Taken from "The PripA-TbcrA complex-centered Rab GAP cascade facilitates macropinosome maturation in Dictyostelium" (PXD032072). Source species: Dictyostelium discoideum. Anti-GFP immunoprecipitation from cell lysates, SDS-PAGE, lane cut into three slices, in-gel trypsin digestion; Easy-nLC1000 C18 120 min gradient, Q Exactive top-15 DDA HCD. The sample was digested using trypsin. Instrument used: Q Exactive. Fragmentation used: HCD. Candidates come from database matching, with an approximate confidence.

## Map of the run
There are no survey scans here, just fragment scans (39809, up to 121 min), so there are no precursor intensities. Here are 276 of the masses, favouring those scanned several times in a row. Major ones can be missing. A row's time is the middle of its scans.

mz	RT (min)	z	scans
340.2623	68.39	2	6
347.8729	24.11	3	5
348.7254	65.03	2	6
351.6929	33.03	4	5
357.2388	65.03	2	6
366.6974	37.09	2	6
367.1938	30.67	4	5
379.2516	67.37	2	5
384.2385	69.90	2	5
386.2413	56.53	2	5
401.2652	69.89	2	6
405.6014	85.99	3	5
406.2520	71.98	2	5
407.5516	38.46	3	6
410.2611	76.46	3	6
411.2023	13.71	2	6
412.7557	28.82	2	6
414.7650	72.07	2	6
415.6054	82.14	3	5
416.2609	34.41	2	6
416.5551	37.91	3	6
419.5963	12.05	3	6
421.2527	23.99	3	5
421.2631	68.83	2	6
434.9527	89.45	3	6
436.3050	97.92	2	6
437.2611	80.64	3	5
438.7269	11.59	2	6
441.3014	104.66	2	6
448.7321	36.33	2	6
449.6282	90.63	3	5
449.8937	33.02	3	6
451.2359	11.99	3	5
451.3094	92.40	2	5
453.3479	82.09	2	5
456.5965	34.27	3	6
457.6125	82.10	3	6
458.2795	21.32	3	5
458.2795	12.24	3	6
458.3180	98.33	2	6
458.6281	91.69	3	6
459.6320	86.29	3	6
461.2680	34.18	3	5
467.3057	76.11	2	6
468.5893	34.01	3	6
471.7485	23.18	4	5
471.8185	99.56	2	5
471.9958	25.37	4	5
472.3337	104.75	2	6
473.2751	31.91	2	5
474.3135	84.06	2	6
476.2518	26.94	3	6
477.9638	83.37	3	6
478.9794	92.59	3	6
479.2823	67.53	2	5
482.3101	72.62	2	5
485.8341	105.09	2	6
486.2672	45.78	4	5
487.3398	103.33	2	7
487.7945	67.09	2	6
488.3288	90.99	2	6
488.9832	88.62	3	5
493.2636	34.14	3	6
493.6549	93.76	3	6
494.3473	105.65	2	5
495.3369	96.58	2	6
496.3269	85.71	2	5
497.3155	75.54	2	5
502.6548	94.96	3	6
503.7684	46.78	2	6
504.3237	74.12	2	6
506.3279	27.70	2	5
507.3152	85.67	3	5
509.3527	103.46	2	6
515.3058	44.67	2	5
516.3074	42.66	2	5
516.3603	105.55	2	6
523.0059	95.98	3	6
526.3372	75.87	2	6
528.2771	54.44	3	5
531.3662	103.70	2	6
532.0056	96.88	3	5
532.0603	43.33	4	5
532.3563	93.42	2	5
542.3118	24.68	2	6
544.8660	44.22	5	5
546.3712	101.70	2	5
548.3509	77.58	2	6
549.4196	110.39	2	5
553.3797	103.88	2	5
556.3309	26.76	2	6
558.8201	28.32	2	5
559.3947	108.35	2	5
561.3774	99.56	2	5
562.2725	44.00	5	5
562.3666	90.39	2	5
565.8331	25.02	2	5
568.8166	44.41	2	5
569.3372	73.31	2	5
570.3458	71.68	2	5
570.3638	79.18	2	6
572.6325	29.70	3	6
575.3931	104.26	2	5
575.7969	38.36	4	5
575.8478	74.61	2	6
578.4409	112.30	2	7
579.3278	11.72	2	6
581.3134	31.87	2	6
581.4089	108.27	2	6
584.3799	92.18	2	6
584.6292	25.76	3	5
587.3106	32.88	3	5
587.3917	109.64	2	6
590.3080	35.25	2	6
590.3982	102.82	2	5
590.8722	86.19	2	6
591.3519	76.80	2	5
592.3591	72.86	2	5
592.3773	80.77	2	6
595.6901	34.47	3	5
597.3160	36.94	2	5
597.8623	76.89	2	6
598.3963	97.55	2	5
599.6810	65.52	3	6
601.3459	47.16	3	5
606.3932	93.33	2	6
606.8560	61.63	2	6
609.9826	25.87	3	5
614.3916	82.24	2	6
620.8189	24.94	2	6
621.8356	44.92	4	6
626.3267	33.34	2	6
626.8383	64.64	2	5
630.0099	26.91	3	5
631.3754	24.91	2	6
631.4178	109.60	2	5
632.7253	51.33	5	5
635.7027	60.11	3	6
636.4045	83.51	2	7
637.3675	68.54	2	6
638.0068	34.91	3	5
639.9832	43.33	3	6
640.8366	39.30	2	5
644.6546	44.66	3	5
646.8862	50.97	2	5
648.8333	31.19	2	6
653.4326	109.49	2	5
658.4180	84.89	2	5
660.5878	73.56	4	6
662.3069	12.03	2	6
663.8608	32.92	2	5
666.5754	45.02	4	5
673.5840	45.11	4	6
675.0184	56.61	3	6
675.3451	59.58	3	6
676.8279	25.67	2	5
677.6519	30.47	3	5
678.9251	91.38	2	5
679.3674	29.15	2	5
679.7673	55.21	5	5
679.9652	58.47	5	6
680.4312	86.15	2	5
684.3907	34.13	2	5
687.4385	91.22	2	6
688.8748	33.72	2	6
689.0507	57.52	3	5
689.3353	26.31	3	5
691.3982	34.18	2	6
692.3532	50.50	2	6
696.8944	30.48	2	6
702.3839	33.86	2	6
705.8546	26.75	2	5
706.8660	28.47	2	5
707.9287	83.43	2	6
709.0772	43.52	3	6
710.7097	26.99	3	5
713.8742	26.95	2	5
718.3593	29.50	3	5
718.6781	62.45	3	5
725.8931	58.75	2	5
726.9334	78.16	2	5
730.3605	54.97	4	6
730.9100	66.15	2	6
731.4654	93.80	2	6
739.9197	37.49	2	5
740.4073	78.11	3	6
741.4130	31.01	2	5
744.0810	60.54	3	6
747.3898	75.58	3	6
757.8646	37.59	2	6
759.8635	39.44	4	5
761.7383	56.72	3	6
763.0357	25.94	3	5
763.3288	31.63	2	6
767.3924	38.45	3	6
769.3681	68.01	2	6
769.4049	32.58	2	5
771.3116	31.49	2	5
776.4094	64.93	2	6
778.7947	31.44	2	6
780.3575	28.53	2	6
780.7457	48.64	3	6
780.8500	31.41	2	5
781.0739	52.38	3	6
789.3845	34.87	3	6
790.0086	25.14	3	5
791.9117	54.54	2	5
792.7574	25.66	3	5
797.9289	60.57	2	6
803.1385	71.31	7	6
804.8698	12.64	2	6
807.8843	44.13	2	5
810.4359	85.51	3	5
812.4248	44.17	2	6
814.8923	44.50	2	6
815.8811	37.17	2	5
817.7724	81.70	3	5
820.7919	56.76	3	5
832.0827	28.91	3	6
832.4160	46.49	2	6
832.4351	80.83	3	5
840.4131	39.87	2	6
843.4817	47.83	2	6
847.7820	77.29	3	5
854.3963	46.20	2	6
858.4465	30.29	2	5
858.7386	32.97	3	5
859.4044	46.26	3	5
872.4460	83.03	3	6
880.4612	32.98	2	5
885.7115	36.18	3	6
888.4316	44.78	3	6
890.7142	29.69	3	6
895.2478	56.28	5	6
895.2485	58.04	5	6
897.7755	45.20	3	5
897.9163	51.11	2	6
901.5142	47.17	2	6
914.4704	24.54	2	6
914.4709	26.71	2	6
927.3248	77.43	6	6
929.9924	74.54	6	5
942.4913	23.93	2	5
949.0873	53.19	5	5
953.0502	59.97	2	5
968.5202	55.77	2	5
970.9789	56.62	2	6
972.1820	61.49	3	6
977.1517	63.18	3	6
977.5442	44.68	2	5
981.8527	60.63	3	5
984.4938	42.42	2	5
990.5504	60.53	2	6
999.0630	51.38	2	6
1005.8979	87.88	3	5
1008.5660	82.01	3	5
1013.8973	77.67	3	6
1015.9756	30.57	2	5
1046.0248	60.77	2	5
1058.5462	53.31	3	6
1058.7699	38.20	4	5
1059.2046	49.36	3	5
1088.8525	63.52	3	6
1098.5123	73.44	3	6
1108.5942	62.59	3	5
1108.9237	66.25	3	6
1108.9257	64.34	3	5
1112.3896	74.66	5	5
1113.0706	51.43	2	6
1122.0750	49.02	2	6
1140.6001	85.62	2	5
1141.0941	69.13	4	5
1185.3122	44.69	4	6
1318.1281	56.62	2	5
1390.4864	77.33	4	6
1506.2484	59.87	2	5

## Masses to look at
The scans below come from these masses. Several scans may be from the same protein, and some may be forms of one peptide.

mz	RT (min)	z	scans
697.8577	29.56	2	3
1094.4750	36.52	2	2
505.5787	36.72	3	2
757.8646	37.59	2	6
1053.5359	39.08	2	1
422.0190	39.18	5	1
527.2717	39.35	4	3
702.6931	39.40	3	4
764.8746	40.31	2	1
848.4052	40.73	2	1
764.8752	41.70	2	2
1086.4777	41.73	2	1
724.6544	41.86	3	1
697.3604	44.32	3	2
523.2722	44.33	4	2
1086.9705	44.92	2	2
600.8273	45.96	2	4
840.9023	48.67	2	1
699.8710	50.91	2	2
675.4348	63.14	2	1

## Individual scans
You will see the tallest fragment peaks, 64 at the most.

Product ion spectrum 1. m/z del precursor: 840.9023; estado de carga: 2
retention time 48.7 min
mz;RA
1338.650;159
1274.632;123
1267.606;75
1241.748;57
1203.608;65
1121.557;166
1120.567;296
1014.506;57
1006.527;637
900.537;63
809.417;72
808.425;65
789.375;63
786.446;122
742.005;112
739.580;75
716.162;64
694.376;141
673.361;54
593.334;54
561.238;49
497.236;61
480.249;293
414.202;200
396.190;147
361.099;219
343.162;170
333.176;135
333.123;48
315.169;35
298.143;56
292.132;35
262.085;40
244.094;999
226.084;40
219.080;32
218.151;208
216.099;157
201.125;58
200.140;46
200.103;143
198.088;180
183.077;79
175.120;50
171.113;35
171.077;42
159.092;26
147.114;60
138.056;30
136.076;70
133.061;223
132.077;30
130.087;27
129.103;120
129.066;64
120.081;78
Matched peaks: 244.09 -> b2, 1006.53 -> y9, 1120.57 -> y10, 480.25 -> y4, 218.15 -> y2, 414.20 -> b4, 343.16 -> b3, 1338.65 -> y12, 216.10 -> a2, 396.19 -> b4-H2O, 694.38 -> y6, 333.18 -> y3, 129.10 -> y1-H2O, 120.08 -> imm. F, 1267.61 -> y11, 808.43 -> y7, 1203.61 -> y11-CH4SO, 497.24 -> b5-CH4SO, 147.11 -> y1, 201.13 -> y2-NH3, 593.33 -> y5, 561.24 -> b5, 333.12 -> AM(ox)N internal, 200.14 -> y2-H2O, 262.09 -> M(ox)N internal, 226.08 -> b2-H2O, 171.11 -> VA internal, 315.17 -> a3, 219.08 -> AM(ox) internal, 130.09 -> y1-NH3
Proposed peptides:
* N(deam)QVAM(ox)NPTNTIFDAK (90%)
* NQ(deam)VAM(ox)NPTNTIFDAK (10%)
Localization is not certain.
From: Heat shock cognate 70 kDa protein 2 (hspE-1, Q557E0)

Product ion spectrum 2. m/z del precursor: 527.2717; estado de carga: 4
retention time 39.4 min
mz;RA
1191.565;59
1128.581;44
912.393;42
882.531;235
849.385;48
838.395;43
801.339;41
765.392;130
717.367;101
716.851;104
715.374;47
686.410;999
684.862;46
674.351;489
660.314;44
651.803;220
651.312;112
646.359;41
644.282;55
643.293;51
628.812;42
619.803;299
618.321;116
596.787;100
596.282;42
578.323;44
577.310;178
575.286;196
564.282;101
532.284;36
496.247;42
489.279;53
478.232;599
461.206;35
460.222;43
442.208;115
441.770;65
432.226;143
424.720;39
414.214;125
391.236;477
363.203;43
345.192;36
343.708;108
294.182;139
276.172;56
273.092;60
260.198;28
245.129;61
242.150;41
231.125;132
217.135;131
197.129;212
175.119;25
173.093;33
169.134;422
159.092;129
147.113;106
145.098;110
Matched peaks: 478.23 -> b4, 674.35 -> b6, 391.24 -> y3, 169.13 -> PV-CO internal, 651.80 -> y10-NH3++, 197.13 -> PV internal, 575.29 -> b5, 577.31 -> y4, 294.18 -> y2, 217.14 -> PF-CO internal, 159.09 -> imm. W, 651.31 -> y10-H2O++, 147.11 -> y1, 716.85 -> y11++, 564.28 -> y9-CH4SO++, 245.13 -> PF internal, 1191.57 -> y9, 276.17 -> b2, 684.86 -> y11-CH4SO++, 660.31 -> y10++, 363.20 -> b3, 460.22 -> b4-H2O, 596.28 -> y9++, 242.15 -> IQ internal, 646.36 -> a6, 345.19 -> b3-H2O, 461.21 -> b4-NH3
Proposed peptides:
* KFSDPVIQSDM(ox)KHWPFK (99%)
From: Heat shock cognate 70 kDa protein 2 (hspE-1, Q557E0)

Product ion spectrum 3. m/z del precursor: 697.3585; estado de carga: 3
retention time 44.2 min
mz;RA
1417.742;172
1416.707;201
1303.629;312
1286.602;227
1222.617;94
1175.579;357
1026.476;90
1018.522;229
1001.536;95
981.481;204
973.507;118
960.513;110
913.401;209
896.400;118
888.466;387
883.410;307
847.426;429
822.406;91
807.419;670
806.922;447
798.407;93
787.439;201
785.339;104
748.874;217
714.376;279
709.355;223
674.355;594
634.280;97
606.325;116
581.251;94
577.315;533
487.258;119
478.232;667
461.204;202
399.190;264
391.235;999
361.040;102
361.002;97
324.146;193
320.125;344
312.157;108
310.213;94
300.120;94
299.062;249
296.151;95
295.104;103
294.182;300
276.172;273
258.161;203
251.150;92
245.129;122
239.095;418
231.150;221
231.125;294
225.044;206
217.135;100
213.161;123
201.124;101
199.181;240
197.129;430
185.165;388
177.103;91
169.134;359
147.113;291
Relative to scan 2, the neutral mass is about 16.00 Da lighter. Recurring here: that scan's b2, b4, b6, y1, y2, y3 and y4. Moved by the same mass: that scan's y9 to 1175.58.
Matched peaks: 391.24 -> y3, 807.42 -> y13++ M+1, 478.23 -> b4, 674.36 -> b6, 577.32 -> y4, 806.92 -> y13++, 197.13 -> PV internal, 185.17 -> VI-CO internal, 169.13 -> PV-CO internal, 1175.58 -> y9, 1303.63 -> y10, 294.18 -> y2, 147.11 -> y1, 714.38 -> y5, 276.17 -> b2, 399.19 -> SDPV internal, 1286.60 -> y10-NH3, 748.87 -> b13-NH3++, 981.48 -> y16++, 258.16 -> b2-H2O, 461.20 -> b4-NH3, 1416.71 -> y11, 787.44 -> b7, 324.15 -> HW internal, 213.16 -> VI internal, 245.13 -> PF internal, 487.26 -> y7++, 973.51 -> y7, 312.16 -> DPV internal, 217.14 -> PF-CO internal, 296.15 -> HW-CO internal, 310.21 -> PVI internal, 300.12 -> SDP internal, 798.41 -> y13-NH3++
Proposed peptides:
* KFSDPVIQSDMKHWPFK (99%)
From: Heat shock cognate 70 kDa protein 2 (hspE-1, Q557E0)

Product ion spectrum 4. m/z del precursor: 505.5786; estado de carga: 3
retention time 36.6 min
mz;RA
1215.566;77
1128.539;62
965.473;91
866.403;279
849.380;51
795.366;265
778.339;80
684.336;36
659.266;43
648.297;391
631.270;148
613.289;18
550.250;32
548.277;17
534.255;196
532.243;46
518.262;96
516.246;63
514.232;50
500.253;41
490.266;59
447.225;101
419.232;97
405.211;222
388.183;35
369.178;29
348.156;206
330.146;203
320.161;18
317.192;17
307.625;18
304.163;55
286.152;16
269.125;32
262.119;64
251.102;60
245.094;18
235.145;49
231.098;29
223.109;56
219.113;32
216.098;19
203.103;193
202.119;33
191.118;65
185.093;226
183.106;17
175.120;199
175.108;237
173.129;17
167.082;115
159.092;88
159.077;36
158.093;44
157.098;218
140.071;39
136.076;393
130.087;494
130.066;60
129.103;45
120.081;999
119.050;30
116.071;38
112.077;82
Matched peaks: 120.08 -> imm. F, 136.08 -> imm. Y, 648.30 -> y5, 866.40 -> y7, 795.37 -> y6, 175.11 -> a2, 185.09 -> b2-H2O, 405.21 -> y3, 348.16 -> PSY internal, 330.15 -> PSY-H2O internal, 175.12 -> y1, 534.26 -> y4, 203.10 -> b2, 631.27 -> y5-NH3, 447.23 -> PSYV internal, 518.26 -> PSYVA internal, 965.47 -> y8, 778.34 -> y6-NH3, 1215.57 -> y10, 191.12 -> AF-CO internal, 262.12 -> FN internal, 516.25 -> y4-H2O, 1128.54 -> y9, 251.10 -> SY internal, 223.11 -> SY-CO internal, 304.16 -> y2, 849.38 -> y7-NH3, 532.24 -> b5-H2O, 158.09 -> y1-NH3, 388.18 -> y3-NH3, 550.25 -> b5, 219.11 -> AF internal, 369.18 -> b4-H2O, 231.10 -> ET internal, 286.15 -> y2-H2O
Proposed peptides:
* TTPSYVAFNETER (99%)
From: Heat shock cognate 70 kDa protein 2 (hspE-1, Q557E0)

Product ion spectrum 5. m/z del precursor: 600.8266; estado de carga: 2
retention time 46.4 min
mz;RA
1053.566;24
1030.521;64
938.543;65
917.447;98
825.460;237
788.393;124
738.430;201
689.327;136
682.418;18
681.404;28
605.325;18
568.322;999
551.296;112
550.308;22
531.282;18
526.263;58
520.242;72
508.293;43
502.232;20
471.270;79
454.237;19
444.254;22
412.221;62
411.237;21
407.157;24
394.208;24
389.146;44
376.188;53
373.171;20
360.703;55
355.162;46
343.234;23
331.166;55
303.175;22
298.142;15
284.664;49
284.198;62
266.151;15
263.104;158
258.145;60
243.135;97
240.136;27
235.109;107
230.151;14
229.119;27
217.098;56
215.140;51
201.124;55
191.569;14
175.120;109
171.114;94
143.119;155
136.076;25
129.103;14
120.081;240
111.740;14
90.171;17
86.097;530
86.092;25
Matched peaks: 568.32 -> y5, 86.10 -> imm. L/I, 120.08 -> imm. F, 825.46 -> y8, 738.43 -> y7, 263.10 -> b2, 143.12 -> GI-CO internal, 551.30 -> y5-NH3, 175.12 -> y1, 235.11 -> a2, 171.11 -> GI internal, 471.27 -> y4, 520.24 -> b5, 938.54 -> y9, 258.15 -> LSG internal, 201.12 -> LS internal, 376.19 -> b3, 284.66 -> y5++, 681.40 -> y6, 229.12 -> DL internal, 240.14 -> LSG-H2O internal, 1053.57 -> y10, 394.21 -> PPAQ internal, 303.18 -> y2, 502.23 -> b5-H2O, 373.17 -> DLSG internal, 454.24 -> y4-NH3, 266.15 -> PPA internal
Proposed peptides:
* FDLSGIPPAQR (99%)
From: Luminal-binding protein 2 (bip2, Q8T869)

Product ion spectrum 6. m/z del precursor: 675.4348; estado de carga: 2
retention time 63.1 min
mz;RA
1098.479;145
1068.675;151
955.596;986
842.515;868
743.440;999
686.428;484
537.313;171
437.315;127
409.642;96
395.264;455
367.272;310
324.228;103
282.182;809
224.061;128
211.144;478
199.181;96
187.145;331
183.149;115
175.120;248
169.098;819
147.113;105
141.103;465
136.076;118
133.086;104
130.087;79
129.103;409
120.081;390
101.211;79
Matched peaks: 743.44 -> y7, 955.60 -> y9, 842.52 -> y8, 169.10 -> b2, 282.18 -> b3, 686.43 -> y6, 211.14 -> PL internal, 141.10 -> a2, 395.26 -> b4, 367.27 -> a4, 175.12 -> y1, 1068.68 -> y10, 437.32 -> PLII internal, 183.15 -> PL-CO internal, 324.23 -> PLI internal
Proposed peptides:
* APLIIVGPSLLTR (99%)
From: NADH-ubiquinone oxidoreductase 75 kDa subunit (nad11, Q34312)

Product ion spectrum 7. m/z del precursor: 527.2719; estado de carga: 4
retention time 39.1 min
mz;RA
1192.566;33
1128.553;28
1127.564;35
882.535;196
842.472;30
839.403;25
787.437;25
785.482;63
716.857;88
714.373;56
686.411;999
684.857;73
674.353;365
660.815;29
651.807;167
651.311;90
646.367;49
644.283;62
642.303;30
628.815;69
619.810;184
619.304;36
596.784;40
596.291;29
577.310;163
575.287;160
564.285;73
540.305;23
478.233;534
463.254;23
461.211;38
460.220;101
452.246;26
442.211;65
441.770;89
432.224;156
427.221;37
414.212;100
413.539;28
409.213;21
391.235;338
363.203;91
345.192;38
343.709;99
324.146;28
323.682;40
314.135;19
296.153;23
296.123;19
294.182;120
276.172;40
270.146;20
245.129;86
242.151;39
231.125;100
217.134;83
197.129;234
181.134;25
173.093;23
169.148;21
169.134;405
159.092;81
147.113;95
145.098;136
Same precursor as scan 2 and at about the same time. Shared peaks include scan 2's b5, b6, y1, y2, y3, y4, y9++ and y11++.
Matched peaks: 478.23 -> b4, 674.35 -> b6, 391.24 -> y3, 651.81 -> y10-NH3++, 577.31 -> y4, 575.29 -> b5, 294.18 -> y2, 460.22 -> b4-H2O, 147.11 -> y1, 363.20 -> b3, 651.31 -> y10-H2O++, 716.86 -> y11++, 159.09 -> imm. W, 564.29 -> y9-CH4SO++, 684.86 -> y11-CH4SO++, 714.37 -> y5, 276.17 -> b2, 345.19 -> b3-H2O, 1127.56 -> y9-CH4SO, 842.47 -> y6, 596.29 -> y9++, 787.44 -> b7
Proposed peptides:
* KFSDPVIQSDM(ox)KHWPFK (99%)
From: Heat shock cognate 70 kDa protein 2 (hspE-1, Q557E0)
Probably co-isolated: TAPVPESILK, charge 2, m/z 527.82; its peaks: 173.09 -> b2, 270.15 -> b3, 686.41 -> y6, 785.48 -> y7, 882.54 -> y8

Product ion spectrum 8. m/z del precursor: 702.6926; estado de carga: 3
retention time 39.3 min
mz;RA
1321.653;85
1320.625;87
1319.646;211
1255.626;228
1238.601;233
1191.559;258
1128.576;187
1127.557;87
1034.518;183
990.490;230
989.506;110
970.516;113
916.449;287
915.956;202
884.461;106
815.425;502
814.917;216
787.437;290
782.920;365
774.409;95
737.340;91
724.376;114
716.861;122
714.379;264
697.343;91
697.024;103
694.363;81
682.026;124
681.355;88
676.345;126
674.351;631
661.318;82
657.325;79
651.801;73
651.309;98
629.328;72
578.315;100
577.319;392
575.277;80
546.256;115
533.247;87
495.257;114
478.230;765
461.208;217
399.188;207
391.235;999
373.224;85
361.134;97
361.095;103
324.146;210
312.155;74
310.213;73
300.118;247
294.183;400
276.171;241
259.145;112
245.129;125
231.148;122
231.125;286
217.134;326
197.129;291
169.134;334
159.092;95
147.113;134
The same neutral mass as scan 2, in a different charge state and at about the same time. The peaks in common include that scan's b5, b6, y1, y2, y3, y4, y9 and y11++.
Matched peaks: 391.24 -> y3, 478.23 -> b4, 674.35 -> b6, 294.18 -> y2, 577.32 -> y4, 782.92 -> y13-CH4SO++, 169.13 -> PV-CO internal, 217.13 -> PF-CO internal, 197.13 -> PV internal, 787.44 -> b7, 714.38 -> y5, 1191.56 -> y9, 300.12 -> SDP internal, 276.17 -> b2, 1255.63 -> y10-CH4SO, 461.21 -> b4-NH3, 814.92 -> y13++, 1319.65 -> y10, 324.15 -> HW internal, 399.19 -> SDPV internal, 915.96 -> y15++, 147.11 -> y1, 245.13 -> PF internal, 716.86 -> y11++, 495.26 -> y7++, 259.15 -> b2-NH3, 989.51 -> y7, 697.02 -> precursor-NH3+++, 651.31 -> y10-H2O++, 159.09 -> imm. W, 697.34 -> y5-NH3, 681.36 -> precursor-CH4SO+++, 373.22 -> y3-H2O, 575.28 -> b5, 657.33 -> b6-NH3, 312.16 -> DPV internal, 310.21 -> PVI internal, 651.80 -> y10-NH3++
Proposed peptides:
* KFSDPVIQSDM(ox)KHWPFK (99%)
From: Heat shock cognate 70 kDa protein 2 (hspE-1, Q557E0)

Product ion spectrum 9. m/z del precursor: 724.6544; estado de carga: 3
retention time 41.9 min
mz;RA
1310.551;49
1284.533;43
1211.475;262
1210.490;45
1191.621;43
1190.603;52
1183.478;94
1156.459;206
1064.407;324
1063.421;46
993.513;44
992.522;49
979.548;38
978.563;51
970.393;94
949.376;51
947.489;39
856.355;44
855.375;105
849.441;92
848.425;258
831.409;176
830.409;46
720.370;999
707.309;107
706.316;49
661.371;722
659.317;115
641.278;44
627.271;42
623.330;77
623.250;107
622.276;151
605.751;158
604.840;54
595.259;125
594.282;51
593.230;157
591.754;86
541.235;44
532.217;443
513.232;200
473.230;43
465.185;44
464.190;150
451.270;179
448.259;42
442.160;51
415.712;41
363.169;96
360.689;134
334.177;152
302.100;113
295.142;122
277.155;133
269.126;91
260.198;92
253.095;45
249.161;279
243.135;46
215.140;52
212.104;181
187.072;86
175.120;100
Matched peaks: 249.16 -> a2, 1156.46 -> y10, 513.23 -> y4, 334.18 -> b3, 277.16 -> b2, 659.32 -> b8-H2O, 707.31 -> y6-NH3, 855.38 -> y7, 970.39 -> y8, 706.32 -> y6-H2O, 243.14 -> y2-H2O, 1284.53 -> y12, 627.27 -> y5
Proposed peptides:
* LYGAAGGSPNGAGEDMPNHDEL (90%)
From: Luminal-binding protein 2 (bip2, Q8T869)

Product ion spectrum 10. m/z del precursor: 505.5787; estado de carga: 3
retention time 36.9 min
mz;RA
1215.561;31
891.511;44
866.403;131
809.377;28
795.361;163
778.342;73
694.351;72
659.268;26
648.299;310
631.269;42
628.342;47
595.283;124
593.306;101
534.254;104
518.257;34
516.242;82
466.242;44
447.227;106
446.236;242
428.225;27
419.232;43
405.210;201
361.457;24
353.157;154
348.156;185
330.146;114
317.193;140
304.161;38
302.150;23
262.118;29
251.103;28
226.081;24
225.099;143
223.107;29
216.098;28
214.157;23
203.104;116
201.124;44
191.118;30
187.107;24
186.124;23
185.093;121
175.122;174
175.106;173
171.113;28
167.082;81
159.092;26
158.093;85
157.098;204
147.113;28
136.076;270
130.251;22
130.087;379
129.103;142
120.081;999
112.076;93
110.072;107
Same precursor as scan 4 and at about the same time. The peaks in common include scan 4's y1, y2, y3, y4, y5, y6, y7 and y10.
Matched peaks: 120.08 -> imm. F, 648.30 -> y5, 136.08 -> imm. Y, 405.21 -> y3, 348.16 -> PSY internal, 175.12 -> y1, 175.11 -> a2, 795.36 -> y6, 866.40 -> y7, 185.09 -> b2-H2O, 203.10 -> b2, 330.15 -> PSY-H2O internal, 447.23 -> PSYV internal, 534.25 -> y4, 158.09 -> y1-NH3, 516.24 -> y4-H2O, 778.34 -> y6-NH3, 631.27 -> y5-NH3, 304.16 -> y2, 1215.56 -> y10, 223.11 -> SY-CO internal, 262.12 -> FN internal, 171.11 -> VA internal, 251.10 -> SY internal
Proposed peptides:
* TTPSYVAFNETER (99%)
From: Heat shock cognate 70 kDa protein 2 (hspE-1, Q557E0)

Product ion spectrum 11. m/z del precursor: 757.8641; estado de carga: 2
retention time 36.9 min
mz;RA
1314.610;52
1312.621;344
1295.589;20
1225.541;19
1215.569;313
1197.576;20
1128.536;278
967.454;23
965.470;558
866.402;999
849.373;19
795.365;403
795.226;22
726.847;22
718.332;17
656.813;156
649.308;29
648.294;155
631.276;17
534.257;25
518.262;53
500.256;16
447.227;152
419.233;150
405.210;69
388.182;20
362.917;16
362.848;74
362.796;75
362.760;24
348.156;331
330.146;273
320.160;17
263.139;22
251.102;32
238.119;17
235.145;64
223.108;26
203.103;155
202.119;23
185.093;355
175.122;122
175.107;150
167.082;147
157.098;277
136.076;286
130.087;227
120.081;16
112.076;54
Same neutral mass as scan 4, in a different charge state and at about the same time. Recurring here: scan 4's y3, y4, y5, y6, y7, y8, y9 and y10.
Matched peaks: 866.40 -> y7, 965.47 -> y8, 795.37 -> y6, 185.09 -> b2-H2O, 1312.62 -> y11, 348.16 -> PSY internal, 1215.57 -> y10, 136.08 -> imm. Y, 1128.54 -> y9, 330.15 -> PSY-H2O internal, 656.81 -> y11++, 203.10 -> b2, 648.29 -> y5, 447.23 -> PSYV internal, 175.11 -> a2, 175.12 -> y1, 405.21 -> y3, 235.15 -> YV-CO internal, 518.26 -> PSYVA internal, 251.10 -> SY internal, 223.11 -> SY-CO internal, 534.26 -> y4, 263.14 -> YV internal, 1295.59 -> y11-NH3, 388.18 -> y3-NH3, 849.37 -> y7-NH3, 631.28 -> y5-NH3, 120.08 -> imm. F
Proposed peptides:
* TTPSYVAFNETER (99%)
From: Heat shock cognate 70 kDa protein 2 (hspE-1, Q557E0)

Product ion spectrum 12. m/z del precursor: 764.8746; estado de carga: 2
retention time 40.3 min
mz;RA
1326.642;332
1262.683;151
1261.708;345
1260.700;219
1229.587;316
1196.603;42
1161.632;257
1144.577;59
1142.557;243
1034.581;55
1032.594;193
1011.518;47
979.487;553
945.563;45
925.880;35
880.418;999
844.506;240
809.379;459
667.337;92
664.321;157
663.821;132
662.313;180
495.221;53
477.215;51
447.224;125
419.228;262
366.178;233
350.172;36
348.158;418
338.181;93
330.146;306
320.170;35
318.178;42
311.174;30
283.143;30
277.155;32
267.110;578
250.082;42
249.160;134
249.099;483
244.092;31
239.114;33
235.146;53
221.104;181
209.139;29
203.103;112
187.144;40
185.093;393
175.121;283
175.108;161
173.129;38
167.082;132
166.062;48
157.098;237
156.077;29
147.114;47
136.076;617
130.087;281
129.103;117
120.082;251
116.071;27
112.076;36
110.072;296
Compared with scan 10, the neutral mass is about 14.02 Da heavier. The peaks in common include scan 10's b2 and y1. Moved by the same mass: scan 10's y2 to 318.18, y3 to 419.23, y5 to 662.31, y6 to 809.38, y7 to 880.42.
Matched peaks: 880.42 -> y7, 136.08 -> imm. Y, 979.49 -> y8, 809.38 -> y6, 348.16 -> PSY internal, 185.09 -> b2-H2O, 1326.64 -> y11, 1229.59 -> y10, 330.15 -> PSY-H2O internal, 175.12 -> y1, 419.23 -> y3, 120.08 -> imm. F, 1142.56 -> y9, 662.31 -> y5, 175.11 -> a2, 664.32 -> y11++ M+1, 663.82 -> y11++, 447.22 -> PSYV internal, 203.10 -> b2, 318.18 -> y2, 350.17 -> SYV internal, 244.09 -> NE internal
Proposed peptides:
* TTPSYVAFNETE(me)R (90%)
From: Heat shock cognate 70 kDa protein 2 (hspE-1, Q557E0)

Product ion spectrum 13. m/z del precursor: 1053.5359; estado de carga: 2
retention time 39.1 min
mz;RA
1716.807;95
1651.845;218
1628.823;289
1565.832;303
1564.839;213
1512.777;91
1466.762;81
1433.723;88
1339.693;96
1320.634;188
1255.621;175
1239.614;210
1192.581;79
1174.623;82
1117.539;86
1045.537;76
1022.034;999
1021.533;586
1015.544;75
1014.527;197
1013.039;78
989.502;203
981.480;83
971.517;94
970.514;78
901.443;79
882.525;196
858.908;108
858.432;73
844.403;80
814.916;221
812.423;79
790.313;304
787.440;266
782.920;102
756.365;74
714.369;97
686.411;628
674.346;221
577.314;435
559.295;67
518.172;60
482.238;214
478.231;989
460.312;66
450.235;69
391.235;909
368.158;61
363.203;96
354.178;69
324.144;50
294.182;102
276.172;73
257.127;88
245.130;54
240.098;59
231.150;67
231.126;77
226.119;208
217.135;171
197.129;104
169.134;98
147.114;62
Same neutral mass as scan 2, at another charge and at about the same time. Recurring here: scan 2's b2, b3, b4, b6, y1, y2, y3 and y4.
Matched peaks: 1022.03 -> precursor-CH4SO++ M+1, 478.23 -> b4, 391.24 -> y3, 1021.53 -> precursor-CH4SO++, 577.31 -> y4, 1565.83 -> y13-CH4SO M+1, 1628.82 -> y13, 787.44 -> b7, 674.35 -> b6, 814.92 -> y13++, 1564.84 -> y13-CH4SO, 989.50 -> y7, 1255.62 -> y10-CH4SO, 782.92 -> y13-CH4SO++, 294.18 -> y2, 714.37 -> y5, 363.20 -> b3, 1117.54 -> b10, 756.37 -> b13-H2O++, 276.17 -> b2, 450.24 -> a4, 147.11 -> y1
Proposed peptides:
* KFSDPVIQSDM(ox)KHWPFK (99%)
From: Heat shock cognate 70 kDa protein 2 (hspE-1, Q557E0)

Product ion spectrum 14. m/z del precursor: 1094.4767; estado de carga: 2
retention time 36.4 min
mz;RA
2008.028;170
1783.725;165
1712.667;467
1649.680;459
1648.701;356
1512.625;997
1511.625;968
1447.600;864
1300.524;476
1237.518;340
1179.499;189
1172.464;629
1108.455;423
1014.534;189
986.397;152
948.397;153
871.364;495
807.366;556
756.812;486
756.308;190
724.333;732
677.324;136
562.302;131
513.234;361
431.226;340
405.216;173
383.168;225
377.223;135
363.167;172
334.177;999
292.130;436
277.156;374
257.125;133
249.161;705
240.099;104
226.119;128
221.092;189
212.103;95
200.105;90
Against scan 9, this peptide measures about 16.00 Da heavier. Shared peaks include that scan's b2, b3 and y4. Shifted by that mass: scan 9's y7 to 871.36, y8 to 986.40, y10 to 1172.46, y12 to 1300.52.
Matched peaks: 334.18 -> b3, 1512.63 -> y14 M+1, 1511.63 -> y14, 1447.60 -> b16-NH3, 724.33 -> y6, 249.16 -> a2, 1172.46 -> y10, 807.37 -> y7-CH4SO, 871.36 -> y7, 1300.52 -> y12, 1712.67 -> y17, 292.13 -> YGA internal, 1108.46 -> y10-CH4SO, 277.16 -> b2, 513.23 -> y4, 1648.70 -> y17-CH4SO, 756.31 -> y14++, 1179.50 -> y11-CH4SO, 221.09 -> YG internal, 405.22 -> b4, 363.17 -> YGAA internal, 1783.73 -> y18, 986.40 -> y8, 677.32 -> b8, 377.22 -> a4, 257.13 -> GAAG internal, 212.10 -> PN internal, 200.11 -> GAA internal
Proposed peptides:
* LYGAAGGSPNGAGEDM(ox)PNHDEL (99%)
From: Luminal-binding protein 2 (bip2, Q8T869)

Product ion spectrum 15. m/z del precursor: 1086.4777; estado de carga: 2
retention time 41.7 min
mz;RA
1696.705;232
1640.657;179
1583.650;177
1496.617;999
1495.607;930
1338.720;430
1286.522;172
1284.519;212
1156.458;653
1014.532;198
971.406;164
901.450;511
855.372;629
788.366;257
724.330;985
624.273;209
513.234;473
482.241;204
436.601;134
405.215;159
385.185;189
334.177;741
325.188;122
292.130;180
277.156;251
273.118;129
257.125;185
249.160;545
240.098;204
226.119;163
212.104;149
The same neutral mass as scan 9, at another charge and at about the same time. Shared peaks include that scan's b2, b3, y4, y7, y10 and y12.
Matched peaks: 1496.62 -> y14 M+1, 724.33 -> y6, 1495.61 -> y14, 334.18 -> b3, 1156.46 -> y10, 855.37 -> y7, 249.16 -> a2, 513.23 -> y4, 277.16 -> b2, 1696.71 -> y17, 1284.52 -> y12, 257.13 -> GAAG internal, 292.13 -> YGA internal, 405.22 -> b4, 212.10 -> PN internal
Proposed peptides:
* LYGAAGGSPNGAGEDMPNHDEL (90%)
From: Luminal-binding protein 2 (bip2, Q8T869)

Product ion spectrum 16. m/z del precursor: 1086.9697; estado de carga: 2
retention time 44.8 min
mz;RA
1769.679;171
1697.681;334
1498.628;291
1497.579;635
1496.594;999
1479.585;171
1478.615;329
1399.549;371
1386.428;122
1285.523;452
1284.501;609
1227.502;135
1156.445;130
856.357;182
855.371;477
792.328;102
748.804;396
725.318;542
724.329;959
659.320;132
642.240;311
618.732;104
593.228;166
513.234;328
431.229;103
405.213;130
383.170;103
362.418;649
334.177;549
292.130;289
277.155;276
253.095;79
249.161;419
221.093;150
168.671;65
Against scan 9, this peptide measures about 0.98 Da heavier. Shared peaks include that scan's b2, b3, y4, y7 and y10.
Matched peaks: 1496.59 -> y14, 724.33 -> y6, 1284.50 -> y12, 334.18 -> b3, 855.37 -> y7, 249.16 -> a2, 748.80 -> y14++, 1399.55 -> y13, 1697.68 -> y17, 513.23 -> y4, 292.13 -> YGA internal, 277.16 -> b2, 1479.59 -> y14-NH3, 221.09 -> YG internal, 1227.50 -> y11, 659.32 -> b8-H2O, 1156.45 -> y10, 405.21 -> b4, 792.33 -> y15++, 253.10 -> HD internal
Proposed peptides:
* LYGAAGGSPN(deam)GAGEDMPNHDEL (90%)
From: Luminal-binding protein 2 (bip2, Q8T869)

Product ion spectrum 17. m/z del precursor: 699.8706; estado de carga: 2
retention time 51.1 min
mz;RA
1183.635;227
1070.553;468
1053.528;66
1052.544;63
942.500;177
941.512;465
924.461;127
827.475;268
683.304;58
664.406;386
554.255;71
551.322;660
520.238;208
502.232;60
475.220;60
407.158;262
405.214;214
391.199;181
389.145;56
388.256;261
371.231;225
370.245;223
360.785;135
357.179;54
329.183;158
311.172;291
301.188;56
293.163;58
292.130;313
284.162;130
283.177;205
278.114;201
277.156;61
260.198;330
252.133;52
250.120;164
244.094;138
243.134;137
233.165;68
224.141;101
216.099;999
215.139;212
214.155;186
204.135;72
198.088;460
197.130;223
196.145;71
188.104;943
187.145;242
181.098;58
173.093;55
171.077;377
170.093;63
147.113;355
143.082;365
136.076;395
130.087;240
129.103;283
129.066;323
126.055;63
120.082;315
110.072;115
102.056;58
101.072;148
Matched peaks: 216.10 -> b2, 188.10 -> a2, 551.32 -> y4, 1070.55 -> y8, 941.51 -> y7, 198.09 -> b2-H2O, 136.08 -> imm. Y, 664.41 -> y5, 147.11 -> y1, 260.20 -> y2, 292.13 -> YQ internal, 311.17 -> b3-H2O, 129.10 -> y1-H2O, 827.48 -> y6, 407.16 -> ENY internal, 388.26 -> y3, 187.15 -> TL-CO internal, 130.09 -> y1-NH3, 1183.64 -> y9, 371.23 -> y3-NH3, 370.25 -> y3-H2O, 197.13 -> TL-H2O internal, 405.21 -> IYQ internal, 215.14 -> TL internal, 520.24 -> LENY internal, 278.11 -> NY internal, 391.20 -> NYI internal, 250.12 -> NY-CO internal, 329.18 -> b3, 101.07 -> imm. Q, 244.09 -> EN internal, 243.13 -> LE internal, 554.26 -> b5-H2O, 1053.53 -> y8-NH3, 1052.54 -> y8-H2O, 277.16 -> YI internal, 102.06 -> imm. E, 301.19 -> a3, 389.15 -> ENY-H2O internal, 357.18 -> LEN internal
Proposed peptides:
* NTLENYIYQIK (99%)
From: Luminal-binding protein 2 (bip2, Q8T869)

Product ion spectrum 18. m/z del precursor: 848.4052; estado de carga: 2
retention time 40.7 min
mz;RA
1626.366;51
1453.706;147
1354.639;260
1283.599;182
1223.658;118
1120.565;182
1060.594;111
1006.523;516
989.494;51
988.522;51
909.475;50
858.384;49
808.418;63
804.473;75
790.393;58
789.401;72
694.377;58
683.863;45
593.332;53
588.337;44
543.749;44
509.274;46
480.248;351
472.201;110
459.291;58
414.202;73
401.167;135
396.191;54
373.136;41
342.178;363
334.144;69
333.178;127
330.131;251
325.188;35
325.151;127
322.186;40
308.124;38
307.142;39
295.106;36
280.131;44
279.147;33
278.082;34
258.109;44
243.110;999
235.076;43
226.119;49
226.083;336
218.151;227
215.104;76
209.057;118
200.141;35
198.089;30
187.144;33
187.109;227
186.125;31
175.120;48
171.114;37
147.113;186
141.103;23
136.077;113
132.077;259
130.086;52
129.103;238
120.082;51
Relative to scan 1, the neutral mass is about 15.01 Da heavier. The peaks in common include scan 1's y2, y3, y4, y5, y6, y7, y9 and y10.
Matched peaks: 243.11 -> b2, 1006.52 -> y9, 342.18 -> b3, 480.25 -> y4, 226.08 -> b2-NH3, 1354.64 -> y12, 129.10 -> y1-H2O, 218.15 -> y2, 147.11 -> y1, 1283.60 -> y11, 1120.57 -> y10, 1453.71 -> y13, 325.15 -> b3-NH3, 333.18 -> y3, 414.20 -> PTNT internal, 334.14 -> VAM(diox) internal, 808.42 -> y7, 694.38 -> y6, 396.19 -> b4-NH3, 593.33 -> y5, 130.09 -> y1-NH3, 988.52 -> y9-H2O, 989.49 -> y9-NH3, 120.08 -> imm. F, 909.48 -> y8, 235.08 -> AM(diox) internal, 171.11 -> VA internal, 200.14 -> y2-H2O, 278.08 -> M(diox)N internal
Proposed peptides:
* NQVAM(diox)NPTNTIFDAK (90%)
From: Heat shock cognate 70 kDa protein 2 (hspE-1, Q557E0)

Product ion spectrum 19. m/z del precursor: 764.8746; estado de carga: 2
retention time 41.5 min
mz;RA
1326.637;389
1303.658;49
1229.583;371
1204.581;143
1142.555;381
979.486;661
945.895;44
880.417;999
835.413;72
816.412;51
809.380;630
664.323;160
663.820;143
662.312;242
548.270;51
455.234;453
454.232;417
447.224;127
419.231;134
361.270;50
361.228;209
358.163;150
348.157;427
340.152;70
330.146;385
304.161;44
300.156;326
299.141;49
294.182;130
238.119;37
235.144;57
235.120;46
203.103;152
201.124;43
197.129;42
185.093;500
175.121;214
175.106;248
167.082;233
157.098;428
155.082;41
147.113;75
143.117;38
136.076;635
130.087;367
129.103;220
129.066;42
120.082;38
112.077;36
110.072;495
The same precursor as scan 12. The peaks in common include scan 12's y5, y6, y7, y8, y9, y10, y11 and y11++.
Matched peaks: 880.42 -> y7, 979.49 -> y8, 136.08 -> imm. Y, 809.38 -> y6, 185.09 -> b2-H2O, 348.16 -> PSY internal, 1326.64 -> y11, 330.15 -> PSY-H2O internal, 1142.56 -> y9, 1229.58 -> y10, 300.16 -> b3, 175.11 -> a2, 662.31 -> y5, 175.12 -> y1, 664.32 -> y11++ M+1, 203.10 -> b2, 663.82 -> y11++, 419.23 -> y3, 447.22 -> PSYV internal, 548.27 -> y4, 120.08 -> imm. F
Proposed peptides:
* TTPSYVAFNETE(me)R (70%)
* TTPSYVAFNE(me)TER (15%)
Localization is not certain.
From: Heat shock cognate 70 kDa protein 2 (hspE-1, Q557E0)

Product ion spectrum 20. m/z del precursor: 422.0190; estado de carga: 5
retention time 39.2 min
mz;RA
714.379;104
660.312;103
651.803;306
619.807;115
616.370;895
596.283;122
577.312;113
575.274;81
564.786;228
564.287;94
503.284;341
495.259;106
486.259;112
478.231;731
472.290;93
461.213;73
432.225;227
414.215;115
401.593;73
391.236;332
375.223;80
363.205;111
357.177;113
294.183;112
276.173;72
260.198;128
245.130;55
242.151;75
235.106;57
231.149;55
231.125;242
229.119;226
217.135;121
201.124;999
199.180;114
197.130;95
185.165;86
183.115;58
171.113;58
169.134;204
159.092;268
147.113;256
Same neutral mass as scan 7, at another charge and at about the same time. Shared peaks include that scan's b4, b5, y1, y2, y3, y4, y5 and y9++.
Matched peaks: 478.23 -> b4, 391.24 -> y3, 651.80 -> y10-NH3++, 159.09 -> imm. W, 147.11 -> y1, 596.28 -> y9++, 577.31 -> y4, 294.18 -> y2, 363.21 -> b3, 495.26 -> y7++, 714.38 -> y5, 660.31 -> y10++, 564.29 -> y9-CH4SO++, 575.27 -> b5, 276.17 -> b2
Proposed peptides:
* KFSDPVIQSDM(ox)KHWPFK (99%)
From: Heat shock cognate 70 kDa protein 2 (hspE-1, Q557E0)

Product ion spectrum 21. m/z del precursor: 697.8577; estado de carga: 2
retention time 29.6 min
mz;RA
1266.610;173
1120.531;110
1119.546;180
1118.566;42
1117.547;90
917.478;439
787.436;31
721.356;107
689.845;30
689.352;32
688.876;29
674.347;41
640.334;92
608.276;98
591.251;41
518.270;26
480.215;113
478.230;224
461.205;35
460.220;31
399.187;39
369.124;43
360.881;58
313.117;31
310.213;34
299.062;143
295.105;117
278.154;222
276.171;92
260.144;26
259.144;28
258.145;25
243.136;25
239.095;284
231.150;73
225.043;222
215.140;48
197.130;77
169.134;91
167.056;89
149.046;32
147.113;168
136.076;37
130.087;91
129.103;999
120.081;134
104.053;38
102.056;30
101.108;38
Relative to scan 3, the neutral mass is about 695.35 Da lighter. Shared peaks include that scan's b2, b4, b6, b7 and y1. Shifted by that mass: that scan's y7 to 278.15 (y2 here), y9 to 480.22 (y4 here), y10 to 608.28 (y5 here), y11 to 721.36 (y6 here).
Matched peaks: 129.10 -> y1-H2O, 917.48 -> y8, 478.23 -> b4, 278.15 -> y2, 1119.55 -> y10, 1266.61 -> y11, 147.11 -> y1, 120.08 -> imm. F, 480.22 -> y4, 721.36 -> y6, 608.28 -> y5, 640.33 -> PVIQSD internal, 276.17 -> b2, 130.09 -> y1-NH3, 169.13 -> PV-CO internal, 1117.55 -> b10, 197.13 -> PV internal, 591.25 -> y5-NH3, 674.35 -> b6, 399.19 -> SDPV internal, 104.05 -> imm. M, 101.11 -> a1, 461.21 -> b4-NH3, 310.21 -> PVI internal, 787.44 -> b7, 460.22 -> b4-H2O, 259.14 -> b2-NH3, 260.14 -> y2-H2O
Proposed peptides:
* KFSDPVIQSDMK (99%)
From: Heat shock cognate 70 kDa protein 2 (hspE-1, Q557E0)

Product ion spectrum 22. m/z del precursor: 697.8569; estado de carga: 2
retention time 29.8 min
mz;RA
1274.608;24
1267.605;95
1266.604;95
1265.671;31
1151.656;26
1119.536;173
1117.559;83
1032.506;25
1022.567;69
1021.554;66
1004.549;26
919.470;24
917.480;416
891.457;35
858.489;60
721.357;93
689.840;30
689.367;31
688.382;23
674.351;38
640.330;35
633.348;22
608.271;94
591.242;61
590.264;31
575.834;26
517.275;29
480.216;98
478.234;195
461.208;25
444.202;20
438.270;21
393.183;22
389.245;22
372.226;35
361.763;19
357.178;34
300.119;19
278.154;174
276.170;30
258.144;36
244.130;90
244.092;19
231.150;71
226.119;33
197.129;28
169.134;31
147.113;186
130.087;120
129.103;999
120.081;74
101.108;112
Same precursor as scan 21 and at about the same time. Recurring here: scan 21's y1, y2, y4, y5, y6, y8, y10 and y11.
Matched peaks: 129.10 -> y1-H2O, 917.48 -> y8, 478.23 -> b4, 147.11 -> y1, 278.15 -> y2, 1119.54 -> y10, 130.09 -> y1-NH3, 101.11 -> a1, 480.22 -> y4, 1267.61 -> y11 M+1, 1266.60 -> y11, 608.27 -> y5, 721.36 -> y6, 1117.56 -> b10, 120.08 -> imm. F, 591.24 -> y5-NH3, 674.35 -> b6, 640.33 -> PVIQSD internal, 590.26 -> y5-H2O, 169.13 -> PV-CO internal, 276.17 -> b2, 197.13 -> PV internal, 1032.51 -> y9, 461.21 -> b4-NH3, 393.18 -> y3, 438.27 -> PVIQ internal, 300.12 -> SDP internal
Proposed peptides:
* KFSDPVIQSDMK (99%)
From: Heat shock cognate 70 kDa protein 2 (hspE-1, Q557E0)
Probably co-isolated: KDKYINELLEK, charge 2, m/z 696.89; its peaks: 244.13 -> b2, 372.23 -> b3, 891.46 -> b7, 1004.55 -> b8, 1021.55 -> y8

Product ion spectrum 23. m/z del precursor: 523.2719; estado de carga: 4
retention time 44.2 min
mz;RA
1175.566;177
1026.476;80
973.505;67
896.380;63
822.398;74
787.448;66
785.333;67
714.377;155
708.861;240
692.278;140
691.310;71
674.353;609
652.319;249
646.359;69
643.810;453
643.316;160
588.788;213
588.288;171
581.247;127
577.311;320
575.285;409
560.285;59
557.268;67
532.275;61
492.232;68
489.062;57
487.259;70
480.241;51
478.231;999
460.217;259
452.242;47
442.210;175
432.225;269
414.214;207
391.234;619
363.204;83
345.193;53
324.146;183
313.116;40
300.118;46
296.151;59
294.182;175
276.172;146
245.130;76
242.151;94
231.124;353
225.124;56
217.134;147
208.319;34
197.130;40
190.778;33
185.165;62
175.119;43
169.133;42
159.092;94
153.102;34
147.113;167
Same neutral mass as scan 3, at another charge and at about the same time. The peaks in common include scan 3's y1, y2, y3, y4, y5, y7, y7++ and y9.
Matched peaks: 478.23 -> b4, 391.23 -> y3, 674.35 -> b6, 643.81 -> y10-NH3++, 575.29 -> b5, 577.31 -> y4, 460.22 -> b4-H2O, 652.32 -> y10++, 708.86 -> y11++, 588.79 -> y9++ M+1, 324.15 -> HW internal, 1175.57 -> y9, 294.18 -> y2, 588.29 -> y9++, 147.11 -> y1, 643.32 -> y10-H2O++, 714.38 -> y5, 217.13 -> PF-CO internal, 276.17 -> b2, 159.09 -> imm. W, 242.15 -> IQ internal, 363.20 -> b3, 245.13 -> PF internal, 487.26 -> y7++, 646.36 -> a6, 973.51 -> y7, 296.15 -> HW-CO internal, 560.29 -> y4-NH3, 345.19 -> b3-H2O, 452.24 -> KHW internal, 300.12 -> SDP internal, 169.13 -> PV-CO internal, 197.13 -> PV internal
Proposed peptides:
* KFSDPVIQSDMKHWPFK (99%)
From: Heat shock cognate 70 kDa protein 2 (hspE-1, Q557E0)

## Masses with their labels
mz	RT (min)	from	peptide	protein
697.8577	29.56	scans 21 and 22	KFSDPVIQSDMK	hspE-1
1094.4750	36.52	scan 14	LYGAAGGSPNGAGEDM(ox)PNHDEL	bip2
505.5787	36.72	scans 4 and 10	TTPSYVAFNETER	hspE-1
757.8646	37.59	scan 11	TTPSYVAFNETER	hspE-1
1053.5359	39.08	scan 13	KFSDPVIQSDM(ox)KHWPFK	hspE-1
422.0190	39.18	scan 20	KFSDPVIQSDM(ox)KHWPFK	hspE-1
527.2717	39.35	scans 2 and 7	KFSDPVIQSDM(ox)KHWPFK	hspE-1
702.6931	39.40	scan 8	KFSDPVIQSDM(ox)KHWPFK	hspE-1
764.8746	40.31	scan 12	TTPSYVAFNETE(me)R	hspE-1
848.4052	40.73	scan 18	NQVAM(diox)NPTNTIFDAK	hspE-1
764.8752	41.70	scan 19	TTPSYVAFNETE(me)R (site uncertain)	hspE-1
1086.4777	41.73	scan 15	LYGAAGGSPNGAGEDMPNHDEL	bip2
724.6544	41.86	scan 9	LYGAAGGSPNGAGEDMPNHDEL	bip2
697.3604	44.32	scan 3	KFSDPVIQSDMKHWPFK	hspE-1
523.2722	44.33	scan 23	KFSDPVIQSDMKHWPFK	hspE-1
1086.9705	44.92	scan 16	LYGAAGGSPN(deam)GAGEDMPNHDEL	bip2
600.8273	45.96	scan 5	FDLSGIPPAQR	bip2
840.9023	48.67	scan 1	N(deam)QVAM(ox)NPTNTIFDAK (site uncertain)	hspE-1
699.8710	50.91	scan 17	NTLENYIYQIK	bip2
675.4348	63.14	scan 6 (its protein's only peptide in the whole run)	APLIIVGPSLLTR	nad11 (rests on one peptide)

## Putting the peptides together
- Scans 1, 2, 3, 4, 7, 8, 10, 11, 12, 13, 18, 19, 20, 21, 22 and 23: 4 peptides of Heat shock cognate 70 kDa protein 2 (hspE-1, Q557E0). These scans cover residues 35-47, 55-69 and 75-91 of its 632 residues.
- Scans 5, 9, 14, 15, 16 and 17: 3 peptides of Luminal-binding protein 2 (bip2, Q8T869). These scans cover residues 485-495, 566-576 and 637-658 of its 658 residues.